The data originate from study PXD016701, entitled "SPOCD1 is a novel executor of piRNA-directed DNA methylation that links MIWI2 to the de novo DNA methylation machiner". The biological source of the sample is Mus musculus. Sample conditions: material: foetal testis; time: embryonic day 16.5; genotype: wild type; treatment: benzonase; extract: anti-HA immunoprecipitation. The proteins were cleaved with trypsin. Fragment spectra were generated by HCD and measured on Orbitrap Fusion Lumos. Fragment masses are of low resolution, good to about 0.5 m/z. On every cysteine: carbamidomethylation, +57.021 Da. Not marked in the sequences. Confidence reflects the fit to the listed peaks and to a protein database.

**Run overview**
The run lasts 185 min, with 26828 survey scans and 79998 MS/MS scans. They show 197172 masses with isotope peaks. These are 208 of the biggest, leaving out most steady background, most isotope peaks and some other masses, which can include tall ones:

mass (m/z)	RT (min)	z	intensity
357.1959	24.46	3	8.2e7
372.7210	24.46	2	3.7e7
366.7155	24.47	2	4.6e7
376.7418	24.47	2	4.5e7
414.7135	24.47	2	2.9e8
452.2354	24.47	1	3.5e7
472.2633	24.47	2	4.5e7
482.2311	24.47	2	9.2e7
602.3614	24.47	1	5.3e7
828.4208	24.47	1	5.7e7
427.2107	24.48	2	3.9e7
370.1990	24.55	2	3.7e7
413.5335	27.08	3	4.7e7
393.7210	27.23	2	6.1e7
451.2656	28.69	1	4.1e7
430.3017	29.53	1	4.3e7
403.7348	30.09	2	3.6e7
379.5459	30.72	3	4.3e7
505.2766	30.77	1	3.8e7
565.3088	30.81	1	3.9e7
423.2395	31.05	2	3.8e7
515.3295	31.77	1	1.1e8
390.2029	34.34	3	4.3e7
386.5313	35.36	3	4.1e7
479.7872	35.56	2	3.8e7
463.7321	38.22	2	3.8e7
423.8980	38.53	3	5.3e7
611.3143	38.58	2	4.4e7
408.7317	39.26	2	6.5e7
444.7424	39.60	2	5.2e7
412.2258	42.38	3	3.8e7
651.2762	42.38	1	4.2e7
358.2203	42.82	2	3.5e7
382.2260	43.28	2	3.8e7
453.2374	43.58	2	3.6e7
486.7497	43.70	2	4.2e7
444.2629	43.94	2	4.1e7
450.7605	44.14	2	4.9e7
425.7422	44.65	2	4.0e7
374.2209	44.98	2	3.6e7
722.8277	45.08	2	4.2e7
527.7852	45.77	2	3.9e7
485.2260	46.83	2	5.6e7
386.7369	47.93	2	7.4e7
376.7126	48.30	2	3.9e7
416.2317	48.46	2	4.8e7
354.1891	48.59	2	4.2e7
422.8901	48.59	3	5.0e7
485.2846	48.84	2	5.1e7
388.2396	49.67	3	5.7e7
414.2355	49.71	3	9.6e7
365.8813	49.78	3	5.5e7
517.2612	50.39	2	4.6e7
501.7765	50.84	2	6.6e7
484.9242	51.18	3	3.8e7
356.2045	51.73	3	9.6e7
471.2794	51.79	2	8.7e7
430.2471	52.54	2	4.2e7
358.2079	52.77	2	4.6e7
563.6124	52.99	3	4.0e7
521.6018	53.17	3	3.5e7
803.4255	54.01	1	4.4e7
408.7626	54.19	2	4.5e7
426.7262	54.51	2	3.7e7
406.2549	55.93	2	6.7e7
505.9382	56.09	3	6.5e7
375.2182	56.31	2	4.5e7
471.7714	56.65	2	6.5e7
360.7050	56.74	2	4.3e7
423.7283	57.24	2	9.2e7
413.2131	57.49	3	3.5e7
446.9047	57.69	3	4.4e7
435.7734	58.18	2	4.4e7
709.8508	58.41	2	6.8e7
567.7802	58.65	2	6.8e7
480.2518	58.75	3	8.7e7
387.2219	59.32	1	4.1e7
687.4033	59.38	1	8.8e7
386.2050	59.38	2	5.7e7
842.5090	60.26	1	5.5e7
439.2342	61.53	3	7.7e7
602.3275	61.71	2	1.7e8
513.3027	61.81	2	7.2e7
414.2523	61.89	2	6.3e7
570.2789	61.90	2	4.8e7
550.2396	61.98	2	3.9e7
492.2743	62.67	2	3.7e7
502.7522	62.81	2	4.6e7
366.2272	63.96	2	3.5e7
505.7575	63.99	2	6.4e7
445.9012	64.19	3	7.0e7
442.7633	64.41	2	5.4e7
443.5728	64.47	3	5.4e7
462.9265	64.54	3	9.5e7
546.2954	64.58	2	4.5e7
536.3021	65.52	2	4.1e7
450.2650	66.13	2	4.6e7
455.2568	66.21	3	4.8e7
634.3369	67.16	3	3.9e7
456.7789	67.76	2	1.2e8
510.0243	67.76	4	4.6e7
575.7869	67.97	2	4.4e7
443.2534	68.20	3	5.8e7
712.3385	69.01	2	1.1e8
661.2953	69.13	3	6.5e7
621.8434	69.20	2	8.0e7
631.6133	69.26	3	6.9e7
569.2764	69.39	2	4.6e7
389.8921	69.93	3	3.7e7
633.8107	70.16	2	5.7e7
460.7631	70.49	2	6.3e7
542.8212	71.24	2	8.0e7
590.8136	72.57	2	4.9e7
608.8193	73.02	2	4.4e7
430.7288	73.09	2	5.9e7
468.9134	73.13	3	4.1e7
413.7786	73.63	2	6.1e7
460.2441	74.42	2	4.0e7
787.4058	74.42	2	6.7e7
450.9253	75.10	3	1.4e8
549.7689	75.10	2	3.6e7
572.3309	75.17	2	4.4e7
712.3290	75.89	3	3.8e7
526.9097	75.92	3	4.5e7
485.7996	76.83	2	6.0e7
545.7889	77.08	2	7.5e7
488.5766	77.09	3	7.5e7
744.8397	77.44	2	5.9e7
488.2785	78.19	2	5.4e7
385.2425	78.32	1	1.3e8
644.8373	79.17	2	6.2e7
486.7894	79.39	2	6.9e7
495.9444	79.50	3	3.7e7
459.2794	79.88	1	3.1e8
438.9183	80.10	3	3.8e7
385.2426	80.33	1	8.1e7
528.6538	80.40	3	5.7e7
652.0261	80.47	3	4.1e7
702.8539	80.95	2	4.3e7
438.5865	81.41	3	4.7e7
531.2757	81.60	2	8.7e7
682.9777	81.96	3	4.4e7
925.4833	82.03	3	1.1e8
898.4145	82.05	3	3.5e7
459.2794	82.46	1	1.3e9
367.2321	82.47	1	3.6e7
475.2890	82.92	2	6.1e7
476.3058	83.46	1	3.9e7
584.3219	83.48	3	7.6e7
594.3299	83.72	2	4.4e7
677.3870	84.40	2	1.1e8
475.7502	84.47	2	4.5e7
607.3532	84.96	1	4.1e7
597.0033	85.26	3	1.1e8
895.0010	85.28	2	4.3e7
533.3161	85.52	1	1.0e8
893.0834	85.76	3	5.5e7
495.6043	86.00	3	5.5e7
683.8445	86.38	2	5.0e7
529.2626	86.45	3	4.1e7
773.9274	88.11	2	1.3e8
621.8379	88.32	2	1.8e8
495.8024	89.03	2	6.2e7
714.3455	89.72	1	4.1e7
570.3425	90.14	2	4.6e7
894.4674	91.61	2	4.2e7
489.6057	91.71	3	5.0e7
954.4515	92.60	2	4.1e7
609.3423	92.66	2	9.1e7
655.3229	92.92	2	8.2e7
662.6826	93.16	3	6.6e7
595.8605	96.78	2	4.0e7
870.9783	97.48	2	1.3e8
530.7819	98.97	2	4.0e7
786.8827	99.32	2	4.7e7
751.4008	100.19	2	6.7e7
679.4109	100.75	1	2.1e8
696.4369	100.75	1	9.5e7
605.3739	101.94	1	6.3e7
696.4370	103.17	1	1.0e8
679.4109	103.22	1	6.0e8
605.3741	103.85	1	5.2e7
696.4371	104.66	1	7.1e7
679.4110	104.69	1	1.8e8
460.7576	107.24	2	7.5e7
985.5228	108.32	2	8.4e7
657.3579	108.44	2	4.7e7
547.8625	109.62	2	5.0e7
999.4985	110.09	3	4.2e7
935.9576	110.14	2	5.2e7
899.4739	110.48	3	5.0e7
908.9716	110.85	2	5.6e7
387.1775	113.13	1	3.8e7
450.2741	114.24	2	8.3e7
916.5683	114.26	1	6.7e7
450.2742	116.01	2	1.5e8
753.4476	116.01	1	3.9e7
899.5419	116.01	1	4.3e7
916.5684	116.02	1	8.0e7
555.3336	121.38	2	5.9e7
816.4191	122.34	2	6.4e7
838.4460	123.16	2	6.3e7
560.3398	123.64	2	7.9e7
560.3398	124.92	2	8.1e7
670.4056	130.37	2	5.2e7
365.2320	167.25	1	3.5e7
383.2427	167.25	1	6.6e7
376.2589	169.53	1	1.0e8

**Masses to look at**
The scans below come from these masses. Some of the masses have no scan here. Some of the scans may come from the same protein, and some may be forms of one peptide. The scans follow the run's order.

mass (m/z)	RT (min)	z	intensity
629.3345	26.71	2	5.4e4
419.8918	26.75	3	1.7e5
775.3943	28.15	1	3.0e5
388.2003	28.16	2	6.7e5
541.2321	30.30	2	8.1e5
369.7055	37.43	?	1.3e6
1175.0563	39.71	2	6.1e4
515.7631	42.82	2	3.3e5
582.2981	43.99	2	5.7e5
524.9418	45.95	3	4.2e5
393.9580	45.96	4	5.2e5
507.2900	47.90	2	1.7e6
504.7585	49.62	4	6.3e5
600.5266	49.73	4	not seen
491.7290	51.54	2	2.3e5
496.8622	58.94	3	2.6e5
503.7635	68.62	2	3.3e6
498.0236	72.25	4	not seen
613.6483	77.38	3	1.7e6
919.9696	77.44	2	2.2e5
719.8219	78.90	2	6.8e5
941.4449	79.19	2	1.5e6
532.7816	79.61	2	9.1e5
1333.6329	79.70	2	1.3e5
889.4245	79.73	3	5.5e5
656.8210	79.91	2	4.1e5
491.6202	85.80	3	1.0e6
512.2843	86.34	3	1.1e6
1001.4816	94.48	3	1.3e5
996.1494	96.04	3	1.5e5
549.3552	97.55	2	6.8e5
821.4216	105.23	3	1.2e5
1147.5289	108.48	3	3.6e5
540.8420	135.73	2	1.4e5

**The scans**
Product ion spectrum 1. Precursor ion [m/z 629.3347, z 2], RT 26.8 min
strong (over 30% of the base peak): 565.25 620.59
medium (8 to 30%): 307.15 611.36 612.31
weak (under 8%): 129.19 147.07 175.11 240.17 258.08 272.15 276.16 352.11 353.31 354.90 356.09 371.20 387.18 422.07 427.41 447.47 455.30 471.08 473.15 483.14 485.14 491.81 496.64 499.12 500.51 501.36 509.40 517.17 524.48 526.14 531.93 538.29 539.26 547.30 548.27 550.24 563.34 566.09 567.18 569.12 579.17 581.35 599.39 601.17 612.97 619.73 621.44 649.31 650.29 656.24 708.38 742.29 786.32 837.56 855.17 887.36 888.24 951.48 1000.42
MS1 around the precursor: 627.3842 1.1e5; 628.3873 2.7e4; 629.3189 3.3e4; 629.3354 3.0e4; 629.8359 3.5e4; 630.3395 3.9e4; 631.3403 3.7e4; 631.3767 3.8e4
Top hit: EKLTHVKDCK (almost certain)
From: Piwi-like protein 4 (Piwil4, Q8CGT6)
Fragment ions:
147.07,y1
240.17,b2-H2O
258.08,b2
307.15,y2
371.20,b3
422.07,y3
455.30,b4-NH3
550.24,y4
565.25,y9^2
581.35,a5
620.59,prec-H2O^2
649.31,y5
650.29,y5 isotope
708.38,b6
786.32,y6
887.36,y7
888.24,y7 isotope
951.48,b8
1000.42,y8

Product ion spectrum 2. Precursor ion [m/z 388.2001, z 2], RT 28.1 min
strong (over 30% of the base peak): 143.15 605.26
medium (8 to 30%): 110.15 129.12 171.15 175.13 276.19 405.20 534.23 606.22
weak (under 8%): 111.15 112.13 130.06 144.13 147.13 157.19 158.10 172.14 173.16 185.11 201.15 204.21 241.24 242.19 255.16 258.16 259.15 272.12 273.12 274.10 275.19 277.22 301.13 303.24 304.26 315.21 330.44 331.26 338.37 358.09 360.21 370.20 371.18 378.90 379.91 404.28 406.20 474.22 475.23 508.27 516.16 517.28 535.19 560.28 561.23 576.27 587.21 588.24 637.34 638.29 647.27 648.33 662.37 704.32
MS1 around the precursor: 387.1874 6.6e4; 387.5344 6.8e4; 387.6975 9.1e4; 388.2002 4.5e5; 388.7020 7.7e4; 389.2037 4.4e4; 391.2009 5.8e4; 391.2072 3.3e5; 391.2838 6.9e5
Top hit: AVAEETR (almost certain)
From: Piwi-like protein 4 (Piwil4, Q8CGT6) (or a close relative)
Fragment ions:
143.15,a2
158.10,y1-NH3
171.15,b2
175.13,y1
242.19,b3
258.16,y2-H2O
276.19,y2
405.20,y3
406.20,y3 isotope
517.28,y4-NH3
534.23,y4
535.19,y4 isotope
588.24,y5-NH3
605.26,y5
606.22,y5 isotope
704.32,y6

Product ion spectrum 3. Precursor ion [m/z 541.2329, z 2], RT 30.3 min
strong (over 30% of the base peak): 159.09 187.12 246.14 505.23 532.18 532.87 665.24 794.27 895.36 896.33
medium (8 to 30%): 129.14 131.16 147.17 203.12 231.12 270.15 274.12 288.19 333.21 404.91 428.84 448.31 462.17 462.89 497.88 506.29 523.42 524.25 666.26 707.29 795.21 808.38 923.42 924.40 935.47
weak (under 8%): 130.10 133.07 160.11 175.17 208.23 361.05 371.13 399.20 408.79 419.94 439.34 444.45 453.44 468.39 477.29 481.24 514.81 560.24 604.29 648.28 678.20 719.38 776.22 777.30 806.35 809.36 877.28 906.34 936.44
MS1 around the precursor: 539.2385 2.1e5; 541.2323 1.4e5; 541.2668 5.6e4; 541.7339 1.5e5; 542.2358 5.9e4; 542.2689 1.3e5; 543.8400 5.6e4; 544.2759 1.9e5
Top hit: SVTECGSDAR (almost certain)
From: Piwi-like protein 4 (Piwil4, Q8CGT6)
Fragment ions:
159.09,a2
175.17,y1
187.12,b2
246.14,y2
270.15,b3-H2O
288.19,b3
333.21,y6^2
361.05,y3
399.20,b4-H2O
448.31,y4 or y8^2
497.88,y9^2
505.23,y5
506.29,y5 isotope
532.18,prec-H2O^2
560.24,b5-NH3
648.28,y6-NH3
665.24,y6
666.26,y6 isotope
776.22,y7-H2O
777.30,y7-NH3
794.27,y7
795.21,y7 isotope
877.28,y8-H2O
895.36,y8
896.33,y8 isotope

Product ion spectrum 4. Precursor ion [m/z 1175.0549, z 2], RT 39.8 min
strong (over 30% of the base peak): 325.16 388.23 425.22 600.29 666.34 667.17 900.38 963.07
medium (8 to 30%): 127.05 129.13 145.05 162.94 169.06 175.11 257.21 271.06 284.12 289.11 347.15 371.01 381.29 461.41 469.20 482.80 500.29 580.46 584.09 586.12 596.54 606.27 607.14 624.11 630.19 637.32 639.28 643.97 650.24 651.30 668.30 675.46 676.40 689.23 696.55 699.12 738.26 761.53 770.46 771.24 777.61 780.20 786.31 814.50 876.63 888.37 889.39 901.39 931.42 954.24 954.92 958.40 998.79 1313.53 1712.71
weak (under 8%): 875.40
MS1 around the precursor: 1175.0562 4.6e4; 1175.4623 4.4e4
Top hit: KKPAPDAQAESGPGDGGGEPDGGVR (almost certain)
From: La-related protein 1 (Larp1, Q6ZQ58)
Fragment ions:
175.11,y1
257.21,b2
388.23,y4
425.22,b4
600.29,y6
637.32,b6
639.28,b13^2
786.31,y8
875.40,b19^2
900.38,y10
901.39,y10 isotope
963.07,y21^2
1313.53,y15
1712.71,y19

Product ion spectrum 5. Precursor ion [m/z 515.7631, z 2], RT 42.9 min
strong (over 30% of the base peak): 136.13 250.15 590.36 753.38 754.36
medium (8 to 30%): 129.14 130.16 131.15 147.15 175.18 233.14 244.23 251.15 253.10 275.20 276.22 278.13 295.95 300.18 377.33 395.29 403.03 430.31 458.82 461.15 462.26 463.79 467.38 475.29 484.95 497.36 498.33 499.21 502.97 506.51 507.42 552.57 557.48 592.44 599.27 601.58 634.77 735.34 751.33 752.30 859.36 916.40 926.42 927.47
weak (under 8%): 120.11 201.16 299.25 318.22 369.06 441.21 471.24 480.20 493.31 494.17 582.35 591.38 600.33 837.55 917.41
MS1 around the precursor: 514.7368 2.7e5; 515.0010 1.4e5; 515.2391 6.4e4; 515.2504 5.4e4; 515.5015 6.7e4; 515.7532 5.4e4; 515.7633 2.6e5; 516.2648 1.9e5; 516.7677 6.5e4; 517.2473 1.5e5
Top hit: NYYDSIKK (almost certain)
From: Piwi-like protein 4 (Piwil4, Q8CGT6)
Fragment ions:
136.13,imm Y
147.15,y1
250.15,a2
275.20,y2
278.13,b2
377.33,y6^2
441.21,b3
458.82,y7^2
475.29,y4
590.36,y5
591.38,y5 isotope
753.38,y6
754.36,y6 isotope
916.40,y7
917.41,y7 isotope

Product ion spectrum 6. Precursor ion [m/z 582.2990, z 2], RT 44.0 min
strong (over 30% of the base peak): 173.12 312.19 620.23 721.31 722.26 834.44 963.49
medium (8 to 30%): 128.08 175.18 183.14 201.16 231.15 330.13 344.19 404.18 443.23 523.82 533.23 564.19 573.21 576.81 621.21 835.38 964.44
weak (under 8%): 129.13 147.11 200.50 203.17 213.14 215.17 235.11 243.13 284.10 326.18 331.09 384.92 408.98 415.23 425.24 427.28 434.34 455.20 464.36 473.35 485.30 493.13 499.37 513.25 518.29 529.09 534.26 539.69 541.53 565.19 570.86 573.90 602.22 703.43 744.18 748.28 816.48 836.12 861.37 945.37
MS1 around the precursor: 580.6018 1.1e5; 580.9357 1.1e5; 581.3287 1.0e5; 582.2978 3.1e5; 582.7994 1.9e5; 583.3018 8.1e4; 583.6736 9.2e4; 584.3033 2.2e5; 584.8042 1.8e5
Top hit: VTELTSETQR (almost certain)
From: Piwi-like protein 4 (Piwil4, Q8CGT6)
Fragment ions:
173.12,a2
175.18,y1
183.14,b2-H2O
201.16,b2
312.19,b3-H2O
330.13,b3
404.18,y3
415.23,a4
425.24,b4-H2O
443.23,b4
523.82,y9-H2O^2
533.23,y4
534.26,y4 isotope
573.21,prec-H2O^2
602.22,y5-H2O
620.23,y5
621.21,y5 isotope
721.31,y6
722.26,y6 isotope
816.48,y7-H2O
834.44,y7
835.38,y7 isotope
861.37,b8
945.37,y8-H2O
963.49,y8
964.44,y8 isotope

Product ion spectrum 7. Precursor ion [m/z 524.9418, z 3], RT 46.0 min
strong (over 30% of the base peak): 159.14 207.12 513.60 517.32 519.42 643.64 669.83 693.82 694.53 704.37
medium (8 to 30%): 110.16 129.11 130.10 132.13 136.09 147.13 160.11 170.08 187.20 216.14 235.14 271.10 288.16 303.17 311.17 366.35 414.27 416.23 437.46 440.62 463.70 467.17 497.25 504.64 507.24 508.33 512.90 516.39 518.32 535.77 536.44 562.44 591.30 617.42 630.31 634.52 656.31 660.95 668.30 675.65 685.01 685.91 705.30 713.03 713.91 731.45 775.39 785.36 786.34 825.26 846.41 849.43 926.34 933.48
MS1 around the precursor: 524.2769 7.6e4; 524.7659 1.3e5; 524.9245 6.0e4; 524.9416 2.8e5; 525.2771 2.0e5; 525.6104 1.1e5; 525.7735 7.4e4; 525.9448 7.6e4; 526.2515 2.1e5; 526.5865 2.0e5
Top hit: WTSQHSDTLTLRK (almost certain)
From: La-related protein 1 (Larp1, Q6ZQ58)
Fragment ions:
110.16,imm H
147.13,y1
159.14,imm W
288.16,b2
303.17,y2
366.35,y6^2
416.23,y3
467.17,y8^2
517.32,y4
518.32,y4 isotope
535.77,y9^2
630.31,y5
643.64,y11^2
693.82,y12^2
731.45,y6
846.41,y7
933.48,y8

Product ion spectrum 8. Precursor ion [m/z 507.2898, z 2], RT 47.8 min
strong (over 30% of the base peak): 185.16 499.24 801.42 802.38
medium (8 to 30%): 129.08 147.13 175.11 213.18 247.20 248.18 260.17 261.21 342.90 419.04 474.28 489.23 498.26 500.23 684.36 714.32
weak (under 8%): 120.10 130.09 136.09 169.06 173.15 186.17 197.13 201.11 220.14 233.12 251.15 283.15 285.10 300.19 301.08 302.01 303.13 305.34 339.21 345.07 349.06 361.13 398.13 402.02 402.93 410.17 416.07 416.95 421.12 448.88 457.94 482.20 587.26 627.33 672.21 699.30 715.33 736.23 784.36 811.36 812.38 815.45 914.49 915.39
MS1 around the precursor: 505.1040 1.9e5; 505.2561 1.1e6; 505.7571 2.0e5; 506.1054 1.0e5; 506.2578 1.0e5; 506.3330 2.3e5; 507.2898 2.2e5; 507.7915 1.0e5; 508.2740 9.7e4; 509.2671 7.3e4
Top hit: VLSSQPLNR (almost certain)
From: Piwi-like protein 4 (Piwil4, Q8CGT6)
Fragment ions:
175.11,y1
185.16,a2
213.18,b2
300.19,b3
499.24,y4
500.23,y4 isotope
627.33,y5
714.32,y6
715.33,y6 isotope
784.36,y7-NH3
801.42,y7
802.38,y7 isotope
914.49,y8
915.39,y8 isotope

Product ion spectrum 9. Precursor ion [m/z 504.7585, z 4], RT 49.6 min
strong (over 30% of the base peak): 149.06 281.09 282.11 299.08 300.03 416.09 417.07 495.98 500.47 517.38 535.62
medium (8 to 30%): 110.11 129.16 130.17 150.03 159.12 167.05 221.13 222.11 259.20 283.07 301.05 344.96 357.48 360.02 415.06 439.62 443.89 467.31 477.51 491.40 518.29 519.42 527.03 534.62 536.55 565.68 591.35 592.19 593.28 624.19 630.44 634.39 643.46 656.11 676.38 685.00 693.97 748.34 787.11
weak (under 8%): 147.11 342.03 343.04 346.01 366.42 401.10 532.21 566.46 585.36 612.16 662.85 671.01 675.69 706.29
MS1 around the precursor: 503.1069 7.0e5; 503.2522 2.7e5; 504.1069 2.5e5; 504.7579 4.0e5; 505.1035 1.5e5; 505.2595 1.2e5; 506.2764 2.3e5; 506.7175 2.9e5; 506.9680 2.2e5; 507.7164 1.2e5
Compared with scan 7, this peptide measures about 443.20 Da heavier. Shared peaks include that scan's y1, y3, y4, y8^2 and y9^2.
Top hit: EDAKWTSQHSDTLTLRK (almost certain)
From: La-related protein 1 (Larp1, Q6ZQ58)
Fragment ions:
110.11,imm H
129.16,y1-H2O
147.11,y1
159.12,imm W
259.20,y4^2
416.09,y3
467.31,y8^2
500.47,prec-H2O^4
517.38,y4
518.29,y4 isotope
535.62,y9^2
630.44,y5 or b5
634.39,b11-H2O^2 or y11-H2O^2
643.46,b11^2 or y11^2
685.00,b12-H2O^2 or y12-H2O^2
693.97,b12^2 or y12^2
787.11,y13^2

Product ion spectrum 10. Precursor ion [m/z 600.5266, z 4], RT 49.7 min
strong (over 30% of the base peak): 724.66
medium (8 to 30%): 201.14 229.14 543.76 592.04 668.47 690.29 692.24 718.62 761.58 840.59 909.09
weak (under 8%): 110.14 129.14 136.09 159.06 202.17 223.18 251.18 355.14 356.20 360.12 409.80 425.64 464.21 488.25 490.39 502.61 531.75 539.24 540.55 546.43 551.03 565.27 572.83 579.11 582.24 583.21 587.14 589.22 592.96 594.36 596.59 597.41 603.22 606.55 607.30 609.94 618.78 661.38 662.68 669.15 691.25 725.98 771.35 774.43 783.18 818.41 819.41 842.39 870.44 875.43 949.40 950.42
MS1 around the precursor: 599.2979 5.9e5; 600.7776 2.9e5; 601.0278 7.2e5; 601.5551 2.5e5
Top hit: VEPAWHDQDETSSVKSDGAGGAR (almost certain)
From: La-related protein 1 (Larp1, Q6ZQ58)
Fragment ions:
110.14,imm H
159.06,imm W
201.14,a2
229.14,b2
360.12,y4
488.25,y6
546.43,y12^2
583.21,b5
603.22,y7
661.38,y14^2
668.47,y19^3
690.29,y8
691.25,y8 isotope
692.24,y20^3 or a6
724.66,y21^3
761.58,y22-H2O^3
818.41,y9
840.59,y17^2
909.09,y18^2

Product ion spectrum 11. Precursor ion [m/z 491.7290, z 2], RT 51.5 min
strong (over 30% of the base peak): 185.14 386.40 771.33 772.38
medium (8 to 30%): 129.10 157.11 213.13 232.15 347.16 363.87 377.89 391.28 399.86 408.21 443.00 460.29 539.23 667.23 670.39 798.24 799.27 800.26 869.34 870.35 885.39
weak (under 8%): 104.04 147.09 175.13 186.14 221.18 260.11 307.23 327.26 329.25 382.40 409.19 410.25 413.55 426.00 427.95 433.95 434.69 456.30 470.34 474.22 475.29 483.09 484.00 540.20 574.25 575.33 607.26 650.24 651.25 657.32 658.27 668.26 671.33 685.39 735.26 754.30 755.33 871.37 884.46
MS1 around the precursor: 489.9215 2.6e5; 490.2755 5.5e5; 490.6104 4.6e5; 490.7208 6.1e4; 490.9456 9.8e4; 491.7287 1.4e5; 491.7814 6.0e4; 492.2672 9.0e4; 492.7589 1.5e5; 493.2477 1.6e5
Top hit: IAMQMTCK (almost certain)
From: Piwi-like protein 4 (Piwil4, Q8CGT6)
Fragment ions:
104.04,imm M
129.10,y1-H2O
147.09,y1
157.11,a2
185.14,b2
307.23,y2
399.86,y6^2
408.21,y3
409.19,y3 isotope
539.23,y4
650.24,y5-NH3
651.25,y5-NH3 isotope
667.23,y5
798.24,y6
799.27,y6 isotope
869.34,y7

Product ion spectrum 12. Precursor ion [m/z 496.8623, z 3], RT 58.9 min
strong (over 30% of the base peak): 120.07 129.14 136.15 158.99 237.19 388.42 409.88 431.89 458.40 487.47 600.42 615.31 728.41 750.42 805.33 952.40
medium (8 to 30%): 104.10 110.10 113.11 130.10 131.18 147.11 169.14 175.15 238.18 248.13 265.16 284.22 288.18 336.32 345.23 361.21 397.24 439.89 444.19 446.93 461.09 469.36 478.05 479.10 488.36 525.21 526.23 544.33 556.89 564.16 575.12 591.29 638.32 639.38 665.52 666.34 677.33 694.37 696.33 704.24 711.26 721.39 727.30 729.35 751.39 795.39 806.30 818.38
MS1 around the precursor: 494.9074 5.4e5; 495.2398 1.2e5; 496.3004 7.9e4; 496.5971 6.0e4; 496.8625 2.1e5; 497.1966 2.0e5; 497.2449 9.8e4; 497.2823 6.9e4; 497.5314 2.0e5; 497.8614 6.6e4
Top hit: TGMSCFTEMCHK (almost certain)
From: Piwi-like protein 4 (Piwil4, Q8CGT6)
Fragment ions:
104.10,imm M
110.10,imm H
120.07,imm F
129.14,y1-H2O
147.11,y1
158.99,b2
284.22,y2
288.18,y4^2
444.19,y3
556.89,y8^2
575.12,y4
600.42,y9^2
694.37,y11^2
704.24,y5
805.33,y6
806.30,y6 isotope
952.40,y7

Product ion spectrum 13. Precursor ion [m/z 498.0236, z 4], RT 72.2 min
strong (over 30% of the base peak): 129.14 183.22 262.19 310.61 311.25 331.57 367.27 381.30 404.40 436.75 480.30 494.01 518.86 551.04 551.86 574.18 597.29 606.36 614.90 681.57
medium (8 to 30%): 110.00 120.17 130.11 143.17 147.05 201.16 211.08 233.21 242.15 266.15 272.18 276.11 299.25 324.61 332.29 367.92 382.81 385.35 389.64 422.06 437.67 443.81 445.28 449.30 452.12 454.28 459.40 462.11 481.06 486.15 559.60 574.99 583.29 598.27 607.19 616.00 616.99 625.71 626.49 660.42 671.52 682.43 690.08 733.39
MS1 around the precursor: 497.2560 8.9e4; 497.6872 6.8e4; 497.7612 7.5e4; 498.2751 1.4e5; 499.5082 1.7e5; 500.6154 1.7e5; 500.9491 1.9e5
Top hit: HKWVPLQIDM[Oxidation]KPEVPR (almost certain)
From: La-related protein 1 (Larp1, Q6ZQ58)
Fragment ions:
110.00,imm H
266.15,b2
272.18,y2
276.11,b4^2
381.30,b6^2
445.28,b7^2
452.12,b3
480.30,y12^3
551.04,y9^2
559.60,b9^2
597.29,y5
598.27,y5 isotope
614.90,y10^2
671.52,y11^2

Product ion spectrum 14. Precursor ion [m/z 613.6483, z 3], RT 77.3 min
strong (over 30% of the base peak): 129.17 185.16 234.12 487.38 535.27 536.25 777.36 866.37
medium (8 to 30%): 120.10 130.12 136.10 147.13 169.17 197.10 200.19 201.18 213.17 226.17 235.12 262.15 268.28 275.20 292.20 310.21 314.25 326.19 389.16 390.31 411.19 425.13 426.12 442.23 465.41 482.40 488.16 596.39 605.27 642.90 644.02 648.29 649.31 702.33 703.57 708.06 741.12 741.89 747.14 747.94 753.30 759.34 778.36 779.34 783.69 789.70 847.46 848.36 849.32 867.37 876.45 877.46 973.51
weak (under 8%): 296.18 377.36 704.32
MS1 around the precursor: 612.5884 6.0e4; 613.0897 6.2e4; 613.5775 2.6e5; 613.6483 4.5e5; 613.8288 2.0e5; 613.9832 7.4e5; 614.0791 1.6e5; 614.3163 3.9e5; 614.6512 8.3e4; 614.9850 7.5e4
Top hit: NFYKPSEPVEIPQYK (almost certain)
From: Piwi-like protein 4 (Piwil4, Q8CGT6)
Fragment ions:
120.10,imm F
129.17,y1-H2O
136.10,imm Y
147.13,y1
234.12,a2
262.15,b2
268.28,y4^2 or b4-H2O^2
310.21,y2
389.16,y6^2
425.13,b3
426.12,b3 isotope
482.40,b8^2
487.38,y8^2
535.27,y4
536.25,y4 isotope
596.39,b10^2
644.02,y11^2 or b11-H2O^2
648.29,y5
649.31,y5 isotope
708.06,y12^2
759.34,y6-H2O
777.36,y6
778.36,y6 isotope
789.70,y13^2
848.36,b7-H2O
866.37,b7
867.37,b7 isotope
876.45,y7
877.46,y7 isotope
973.51,y8

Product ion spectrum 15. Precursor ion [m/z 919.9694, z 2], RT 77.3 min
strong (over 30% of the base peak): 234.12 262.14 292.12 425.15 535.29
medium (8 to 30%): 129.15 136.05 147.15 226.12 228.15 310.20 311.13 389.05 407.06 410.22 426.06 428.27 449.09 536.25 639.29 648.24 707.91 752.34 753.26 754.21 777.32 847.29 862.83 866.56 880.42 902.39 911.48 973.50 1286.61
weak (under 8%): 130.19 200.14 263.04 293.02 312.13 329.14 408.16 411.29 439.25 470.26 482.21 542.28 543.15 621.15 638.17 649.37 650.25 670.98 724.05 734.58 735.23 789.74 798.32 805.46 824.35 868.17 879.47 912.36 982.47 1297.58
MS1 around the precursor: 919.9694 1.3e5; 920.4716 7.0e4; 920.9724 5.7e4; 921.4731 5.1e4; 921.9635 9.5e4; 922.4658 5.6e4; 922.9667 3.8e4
The same neutral mass as scan 14, in a different charge state and at about the same time. Recurring here: that scan's b8^2, y1, y2, y4, y5, y6, y8 and y12^2.
Top hit: NFYKPSEPVEIPQYK (almost certain)
From: Piwi-like protein 4 (Piwil4, Q8CGT6)
Fragment ions:
129.15,y1-H2O
136.05,imm Y
147.15,y1
234.12,a2
262.14,b2
292.12,y2-H2O
310.20,y2
407.06,b3-H2O
425.15,b3
426.06,b3 isotope
482.21,b8^2
535.29,y4
648.24,y5
649.37,y5 isotope
707.91,y12^2
777.32,y6
862.83,y14^2
973.50,y8
1286.61,y11 or b11-H2O

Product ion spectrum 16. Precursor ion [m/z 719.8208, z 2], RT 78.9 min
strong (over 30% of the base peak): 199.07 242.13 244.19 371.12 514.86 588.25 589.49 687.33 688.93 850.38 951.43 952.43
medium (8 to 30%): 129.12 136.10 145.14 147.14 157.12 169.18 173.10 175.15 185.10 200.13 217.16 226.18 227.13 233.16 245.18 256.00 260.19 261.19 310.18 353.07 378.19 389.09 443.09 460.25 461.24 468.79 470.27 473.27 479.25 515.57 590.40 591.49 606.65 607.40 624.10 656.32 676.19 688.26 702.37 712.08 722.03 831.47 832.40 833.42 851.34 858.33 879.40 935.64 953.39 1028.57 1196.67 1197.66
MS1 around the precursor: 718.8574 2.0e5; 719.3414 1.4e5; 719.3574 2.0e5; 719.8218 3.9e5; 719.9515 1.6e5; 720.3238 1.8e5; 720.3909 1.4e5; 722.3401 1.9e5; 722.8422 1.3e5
Top hit: DGSEVTYVDYYK (almost certain)
From: Piwi-like protein 4 (Piwil4, Q8CGT6)
Fragment ions:
129.12,y1-H2O
136.10,imm Y
145.14,a2
147.14,y1
173.10,b2
242.13,b3-H2O
260.19,b3
310.18,y2
371.12,b4-H2O
389.09,b4
460.25,a5
470.27,b5-H2O
473.27,y3
588.25,y4
687.33,y5
688.26,y5 isotope
832.40,y6-H2O
833.42,y6-H2O isotope
850.38,y6
951.43,y7
952.43,y7 isotope

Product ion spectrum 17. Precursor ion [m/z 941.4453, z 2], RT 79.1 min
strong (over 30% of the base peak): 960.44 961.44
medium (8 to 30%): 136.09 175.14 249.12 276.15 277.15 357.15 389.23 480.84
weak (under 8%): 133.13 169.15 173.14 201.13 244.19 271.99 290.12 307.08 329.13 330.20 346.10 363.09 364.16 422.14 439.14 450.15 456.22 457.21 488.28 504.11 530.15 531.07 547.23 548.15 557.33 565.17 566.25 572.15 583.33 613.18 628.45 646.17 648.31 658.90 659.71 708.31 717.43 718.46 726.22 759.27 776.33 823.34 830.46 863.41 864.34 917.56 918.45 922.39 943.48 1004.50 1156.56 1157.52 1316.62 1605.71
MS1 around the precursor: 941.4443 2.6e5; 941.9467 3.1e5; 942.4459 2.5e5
Top hit: YLSSDCPVPSQCVLTR (almost certain)
From: Piwi-like protein 4 (Piwil4, Q8CGT6)
Fragment ions:
175.14,y1
249.12,a2
276.15,y2
277.15,b2
346.10,b3-H2O
364.16,b3
389.23,y3
480.84,y8^2
488.28,y4
548.15,b5-H2O
566.25,b5
648.31,y5
658.90,y11^2
708.31,b6-H2O
726.22,b6
759.27,y6-NH3
776.33,y6
823.34,b7
863.41,y7
864.34,y7 isotope
922.39,b8
943.48,y8-NH3
960.44,y8
961.44,y8 isotope
1156.56,y10
1157.52,y10 isotope
1316.62,y11
1605.71,y14

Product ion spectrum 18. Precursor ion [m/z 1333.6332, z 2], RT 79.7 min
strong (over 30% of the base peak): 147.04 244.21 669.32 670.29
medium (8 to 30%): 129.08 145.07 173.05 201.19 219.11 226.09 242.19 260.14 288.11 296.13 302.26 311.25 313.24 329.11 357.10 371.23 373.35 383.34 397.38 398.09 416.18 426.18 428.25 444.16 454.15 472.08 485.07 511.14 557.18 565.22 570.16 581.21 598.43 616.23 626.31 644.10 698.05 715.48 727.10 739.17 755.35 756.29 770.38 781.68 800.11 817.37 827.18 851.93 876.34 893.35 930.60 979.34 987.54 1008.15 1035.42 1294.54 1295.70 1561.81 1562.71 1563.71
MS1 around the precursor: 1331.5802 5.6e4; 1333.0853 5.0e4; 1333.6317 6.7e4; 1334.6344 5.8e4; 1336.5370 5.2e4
Top hit: TASISSSPSEGTPAVGSYGCTPQSLPK (almost certain)
From: La-related protein 1 (Larp1, Q6ZQ58)
Fragment ions:
129.08,y1-H2O
145.07,a2
147.04,y1
173.05,b2
226.09,y2-H2O
242.19,b3-H2O
244.21,y2
260.14,b3
357.10,y3
373.35,b4
426.18,y4-H2O
444.16,y4
616.23,b7-H2O
669.32,y6
670.29,y6 isotope
770.38,y7
930.60,y8
987.54,y9
1294.54,y12
1561.81,y15
1562.71,y15 isotope

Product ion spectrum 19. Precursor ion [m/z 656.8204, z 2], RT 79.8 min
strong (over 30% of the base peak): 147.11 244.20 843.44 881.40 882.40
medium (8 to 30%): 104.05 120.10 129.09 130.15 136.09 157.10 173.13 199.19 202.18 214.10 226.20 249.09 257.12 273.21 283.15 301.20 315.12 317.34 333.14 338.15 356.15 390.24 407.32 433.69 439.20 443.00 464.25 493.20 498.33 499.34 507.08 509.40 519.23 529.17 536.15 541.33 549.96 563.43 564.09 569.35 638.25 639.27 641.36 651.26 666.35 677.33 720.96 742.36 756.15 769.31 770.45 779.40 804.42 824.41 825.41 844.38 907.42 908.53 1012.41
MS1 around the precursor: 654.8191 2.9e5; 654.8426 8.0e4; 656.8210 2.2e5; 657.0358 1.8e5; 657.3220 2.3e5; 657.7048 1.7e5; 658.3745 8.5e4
Top hit: VGGSMGFNVGYPK (almost certain)
From: Piwi-like protein 4 (Piwil4, Q8CGT6)
Fragment ions:
104.05,imm M
120.10,imm F
129.09,a2 or y1-H2O
136.09,imm Y
147.11,y1
157.10,b2
214.10,b3
244.20,y2
283.15,b4-H2O
301.20,b4
407.32,y3
464.25,y4
563.43,y5
677.33,y6
824.41,y7
825.41,y7 isotope
881.40,y8
882.40,y8 isotope
1012.41,y9

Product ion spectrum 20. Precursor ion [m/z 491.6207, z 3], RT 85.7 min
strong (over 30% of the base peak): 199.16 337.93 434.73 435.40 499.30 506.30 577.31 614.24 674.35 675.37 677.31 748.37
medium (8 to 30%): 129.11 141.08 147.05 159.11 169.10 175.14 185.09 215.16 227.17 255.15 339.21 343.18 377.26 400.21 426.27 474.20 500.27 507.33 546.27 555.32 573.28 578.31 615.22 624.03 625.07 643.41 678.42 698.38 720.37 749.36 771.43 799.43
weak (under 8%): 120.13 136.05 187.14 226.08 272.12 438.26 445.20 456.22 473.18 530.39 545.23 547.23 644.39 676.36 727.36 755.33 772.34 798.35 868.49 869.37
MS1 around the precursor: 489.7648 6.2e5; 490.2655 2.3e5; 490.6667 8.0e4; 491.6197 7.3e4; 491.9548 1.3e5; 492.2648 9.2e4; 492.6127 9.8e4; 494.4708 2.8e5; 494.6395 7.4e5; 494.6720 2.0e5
Top hit: IIKVDETPAAFLR (almost certain)
From: Piwi-like protein 4 (Piwil4, Q8CGT6)
Fragment ions:
120.13,imm F
175.14,y1
199.16,a2
227.17,b2
337.93,y6^2
400.21,b7^2
435.40,y3
506.30,y4
507.33,y4 isotope
577.31,y5
578.31,y5 isotope
624.03,y11^2
674.35,y6
675.37,y6 isotope
698.38,b6
799.43,b7

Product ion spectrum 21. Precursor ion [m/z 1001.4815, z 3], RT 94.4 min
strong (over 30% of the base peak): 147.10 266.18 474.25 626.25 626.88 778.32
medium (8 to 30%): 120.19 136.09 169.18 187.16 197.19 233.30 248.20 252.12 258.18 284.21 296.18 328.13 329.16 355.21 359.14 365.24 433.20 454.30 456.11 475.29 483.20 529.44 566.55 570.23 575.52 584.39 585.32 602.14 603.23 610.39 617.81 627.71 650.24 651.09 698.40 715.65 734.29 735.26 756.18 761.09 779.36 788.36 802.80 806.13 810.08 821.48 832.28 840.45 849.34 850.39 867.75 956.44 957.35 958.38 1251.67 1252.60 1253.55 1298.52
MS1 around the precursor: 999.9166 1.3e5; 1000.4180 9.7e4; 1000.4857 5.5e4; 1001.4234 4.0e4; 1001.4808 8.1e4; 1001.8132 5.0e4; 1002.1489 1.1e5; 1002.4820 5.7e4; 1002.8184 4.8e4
Top hit: GEM[Oxidation]KGSEPATYMPVSVAPPTPAWQPETK (more likely than not) or GEMKGSEPATYM[Oxidation]PVSVAPPTPAWQPETK (less likely)
Positional isomers that this scan does not fully resolve.
From: La-related protein 1 (Larp1, Q6ZQ58)
Fragment ions (best match):
136.09,imm Y
147.10,y1
187.16,b2
248.20,y2
359.14,y3-H2O
474.25,y4
475.29,y4 isotope
529.44,y9^2
584.39,b11^2 or y5-H2O
585.32,y5-NH3
626.25,y11^2
698.40,b13^2
788.36,y6
832.28,b8
956.44,y8
957.35,y8 isotope
1251.67,y11
1252.60,y11 isotope
1298.52,b12

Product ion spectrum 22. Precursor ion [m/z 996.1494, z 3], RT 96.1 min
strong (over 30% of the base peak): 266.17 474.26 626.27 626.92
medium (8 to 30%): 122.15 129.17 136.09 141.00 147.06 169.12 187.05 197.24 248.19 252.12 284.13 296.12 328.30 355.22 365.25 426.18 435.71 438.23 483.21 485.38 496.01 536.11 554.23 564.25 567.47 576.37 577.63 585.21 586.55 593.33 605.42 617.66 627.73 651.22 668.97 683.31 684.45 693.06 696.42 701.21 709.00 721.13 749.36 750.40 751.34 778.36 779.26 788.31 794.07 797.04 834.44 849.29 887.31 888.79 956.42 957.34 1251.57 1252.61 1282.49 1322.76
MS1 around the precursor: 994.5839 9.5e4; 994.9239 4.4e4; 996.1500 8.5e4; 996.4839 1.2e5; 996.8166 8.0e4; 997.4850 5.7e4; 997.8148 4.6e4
Top hit: GEMKGSEPATYMPVSVAPPTPAWQPETK (almost certain)
From: La-related protein 1 (Larp1, Q6ZQ58)
Fragment ions:
136.09,imm Y
147.06,y1
187.05,b2
248.19,y2
252.12,b5^2
474.26,y4
576.37,b11^2
585.21,y5-NH3
626.27,y11^2
701.21,b7-H2O
788.31,y6
887.31,b9
956.42,y8
957.34,y8 isotope
1251.57,y11
1252.61,y11 isotope
1282.49,b12
1322.76,y12

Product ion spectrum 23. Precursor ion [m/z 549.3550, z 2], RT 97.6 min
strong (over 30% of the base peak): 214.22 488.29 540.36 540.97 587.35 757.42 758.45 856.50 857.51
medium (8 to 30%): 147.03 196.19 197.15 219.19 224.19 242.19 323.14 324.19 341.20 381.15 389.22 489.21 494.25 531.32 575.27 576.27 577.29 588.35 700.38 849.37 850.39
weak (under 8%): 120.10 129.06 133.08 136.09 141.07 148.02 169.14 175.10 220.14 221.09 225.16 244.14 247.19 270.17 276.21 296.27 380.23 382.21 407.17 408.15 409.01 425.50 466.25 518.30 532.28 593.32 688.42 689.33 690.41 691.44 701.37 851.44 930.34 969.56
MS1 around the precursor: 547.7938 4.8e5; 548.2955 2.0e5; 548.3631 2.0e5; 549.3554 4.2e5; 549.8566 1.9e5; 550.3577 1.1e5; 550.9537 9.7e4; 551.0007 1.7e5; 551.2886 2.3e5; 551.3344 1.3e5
Top hit: QLVGLVVLTR (almost certain)
From: Piwi-like protein 4 (Piwil4, Q8CGT6)
Fragment ions:
175.10,y1
214.22,a2
224.19,b2-H2O
242.19,b2
276.21,y2
323.14,b3-H2O
324.19,b3-NH3
341.20,b3
380.23,b4-H2O
381.15,b4-NH3
382.21,b4-NH3 isotope
389.22,y3
488.29,y4
489.21,y4 isotope
494.25,b5-NH3
540.36,prec-H2O^2
587.35,y5
588.35,y5 isotope
593.32,b6-NH3
700.38,y6
701.37,y6 isotope
757.42,y7
758.45,y7 isotope
856.50,y8
857.51,y8 isotope
969.56,y9

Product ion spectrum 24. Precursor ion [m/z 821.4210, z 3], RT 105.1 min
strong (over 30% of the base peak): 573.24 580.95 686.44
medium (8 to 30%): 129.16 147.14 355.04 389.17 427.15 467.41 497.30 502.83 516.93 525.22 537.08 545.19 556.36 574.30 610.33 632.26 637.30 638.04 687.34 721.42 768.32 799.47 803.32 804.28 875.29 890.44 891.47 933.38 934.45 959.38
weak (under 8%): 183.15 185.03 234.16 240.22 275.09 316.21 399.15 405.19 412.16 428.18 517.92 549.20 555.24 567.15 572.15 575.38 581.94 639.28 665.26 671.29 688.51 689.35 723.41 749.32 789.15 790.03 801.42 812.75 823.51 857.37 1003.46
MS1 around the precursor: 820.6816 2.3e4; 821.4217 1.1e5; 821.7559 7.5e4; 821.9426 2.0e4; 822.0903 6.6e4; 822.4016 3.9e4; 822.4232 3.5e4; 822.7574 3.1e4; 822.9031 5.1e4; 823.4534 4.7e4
Top hit: AIQVHGDPDVQLVMCILPSNQK (almost certain)
From: Piwi-like protein 4 (Piwil4, Q8CGT6)
Fragment ions:
147.14,y1
185.03,b2
389.17,y3
412.16,b4
467.41,b9^2
516.93,b10^2
549.20,b5
555.24,y5-H2O
556.36,y5-NH3
573.24,y5
574.30,y5 isotope
580.95,b11^2
637.30,b12^2
686.44,y6
687.34,y6 isotope
721.42,b7
799.47,y7
801.42,b8-NH3
933.38,b9
934.45,b9 isotope
959.38,y8

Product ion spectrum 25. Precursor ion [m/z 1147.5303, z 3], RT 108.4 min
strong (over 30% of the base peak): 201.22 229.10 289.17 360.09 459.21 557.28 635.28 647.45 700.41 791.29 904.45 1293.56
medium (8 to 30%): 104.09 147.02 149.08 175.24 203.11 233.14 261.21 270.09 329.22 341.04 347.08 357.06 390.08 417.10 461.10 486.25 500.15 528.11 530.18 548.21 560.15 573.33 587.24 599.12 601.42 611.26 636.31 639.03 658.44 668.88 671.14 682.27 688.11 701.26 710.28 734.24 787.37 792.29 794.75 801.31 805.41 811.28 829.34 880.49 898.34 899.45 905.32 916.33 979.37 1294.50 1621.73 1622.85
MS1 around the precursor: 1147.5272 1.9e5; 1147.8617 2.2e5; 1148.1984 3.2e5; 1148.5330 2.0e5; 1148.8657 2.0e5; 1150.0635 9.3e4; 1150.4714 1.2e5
Top hit: DLMVTSASPGDSEAGGGTSVISQPYELGVSSGDGGR (highly likely)
From: Piwi-like protein 4 (Piwil4, Q8CGT6)
Fragment ions:
104.09,imm M
175.24,y1
201.22,a2
229.10,b2
289.17,y3
360.09,b3
459.21,b4
461.10,y5
530.18,y6-H2O
548.21,y6
560.15,b5
635.28,y7
636.31,y7 isotope
647.45,y13^2 or b6
700.41,b7-H2O
701.26,b7-H2O isotope
734.24,y8
787.37,b8-H2O
791.29,y9
792.29,y9 isotope
805.41,b8
904.45,y10
905.32,y10 isotope
1293.56,y13
1294.50,y13 isotope
1621.73,y16
1622.85,y16 isotope

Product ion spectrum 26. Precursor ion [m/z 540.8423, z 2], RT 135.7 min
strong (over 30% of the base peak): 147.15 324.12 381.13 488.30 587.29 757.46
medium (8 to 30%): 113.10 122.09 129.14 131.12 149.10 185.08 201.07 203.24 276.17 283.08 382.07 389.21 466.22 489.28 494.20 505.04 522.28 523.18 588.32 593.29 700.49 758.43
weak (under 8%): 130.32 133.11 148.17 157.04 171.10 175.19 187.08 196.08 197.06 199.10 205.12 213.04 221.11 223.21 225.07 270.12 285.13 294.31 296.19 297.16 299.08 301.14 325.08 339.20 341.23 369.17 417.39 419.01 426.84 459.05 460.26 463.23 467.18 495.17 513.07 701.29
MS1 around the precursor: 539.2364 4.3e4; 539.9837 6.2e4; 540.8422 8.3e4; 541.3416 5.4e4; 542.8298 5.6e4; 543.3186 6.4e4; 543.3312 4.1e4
Relative to scan 23, the neutral mass is about 17.03 Da lighter. The peaks in common include scan 23's y1, y2, y3, y4, y5, y6 and y7. Shifted by that mass: that scan's b2 to 225.07, b3 to 324.12.
Top hit: [Gln->pyro-Glu]-QLVGLVVLTR (almost certain)
From: Piwi-like protein 4 (Piwil4, Q8CGT6)
Fragment ions:
157.04,y1-H2O
175.19,y1
225.07,b2
276.17,y2
296.19,a3
324.12,b3
381.13,b4
382.07,b4 isotope
389.21,y3
466.22,a5
488.30,y4
489.28,y4 isotope
494.20,b5
495.17,b5 isotope
587.29,y5
588.32,y5 isotope
593.29,b6
700.49,y6
701.29,y6 isotope
757.46,y7
758.43,y7 isotope

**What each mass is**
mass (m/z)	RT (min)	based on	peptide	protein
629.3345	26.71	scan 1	EKLTHVKDCK	Piwil4
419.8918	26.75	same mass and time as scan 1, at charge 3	EKLTHVKDCK	Piwil4
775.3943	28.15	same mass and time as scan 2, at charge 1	AVAEETR	Piwil4 (or a close relative)
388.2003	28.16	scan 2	AVAEETR	Piwil4 (or a close relative)
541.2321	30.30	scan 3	SVTECGSDAR	Piwil4
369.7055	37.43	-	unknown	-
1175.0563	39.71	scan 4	KKPAPDAQAESGPGDGGGEPDGGVR	Larp1
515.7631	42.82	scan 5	NYYDSIKK	Piwil4
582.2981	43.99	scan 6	VTELTSETQR	Piwil4
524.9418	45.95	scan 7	WTSQHSDTLTLRK	Larp1
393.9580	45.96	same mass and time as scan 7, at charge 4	WTSQHSDTLTLRK	Larp1
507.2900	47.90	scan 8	VLSSQPLNR	Piwil4
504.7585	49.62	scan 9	EDAKWTSQHSDTLTLRK	Larp1
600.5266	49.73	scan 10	VEPAWHDQDETSSVKSDGAGGAR	Larp1
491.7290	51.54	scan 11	IAMQMTCK	Piwil4
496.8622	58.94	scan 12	TGMSCFTEMCHK	Piwil4
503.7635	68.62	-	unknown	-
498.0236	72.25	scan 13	HKWVPLQIDM[Oxidation]KPEVPR	Larp1
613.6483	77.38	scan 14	NFYKPSEPVEIPQYK	Piwil4
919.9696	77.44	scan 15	NFYKPSEPVEIPQYK	Piwil4
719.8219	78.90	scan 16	DGSEVTYVDYYK	Piwil4
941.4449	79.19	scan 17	YLSSDCPVPSQCVLTR	Piwil4
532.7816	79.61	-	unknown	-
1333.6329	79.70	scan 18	TASISSSPSEGTPAVGSYGCTPQSLPK	Larp1
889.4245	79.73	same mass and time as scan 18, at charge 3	TASISSSPSEGTPAVGSYGCTPQSLPK	Larp1
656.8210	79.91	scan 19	VGGSMGFNVGYPK	Piwil4
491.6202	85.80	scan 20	IIKVDETPAAFLR	Piwil4
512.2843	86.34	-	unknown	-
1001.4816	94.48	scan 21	GEM[Oxidation]KGSEPATYMPVSVAPPTPAWQPETK (site uncertain)	Larp1
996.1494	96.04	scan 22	GEMKGSEPATYMPVSVAPPTPAWQPETK	Larp1
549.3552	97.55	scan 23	QLVGLVVLTR	Piwil4
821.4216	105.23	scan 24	AIQVHGDPDVQLVMCILPSNQK	Piwil4
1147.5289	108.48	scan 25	DLMVTSASPGDSEAGGGTSVISQPYELGVSSGDGGR	Piwil4
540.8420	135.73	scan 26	[Gln->pyro-Glu]-QLVGLVVLTR	Piwil4

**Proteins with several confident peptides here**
- Scans 1, 2, 3, 5, 6, 8, 11, 12, 14, 15, 16, 17, 19, 20, 23, 24, 25 and 26: 16 peptides of Piwi-like protein 4 (Piwil4, Q8CGT6). These scans cover residues 27-62, 84-93, 167-176, 220-234, 279-300, 325-336, 393-399, 473-481, 504-575, 590-597 and 709-718 of its 848 residues. 1 of the peptides could also come from a close relative.
- Scans 4, 7, 9, 10, 13, 18, 21 and 22: 7 peptides of La-related protein 1 (Larp1, Q6ZQ58). These scans cover residues 26-50, 223-238, 259-309, 822-848 and 1056-1072 of its 1072 residues.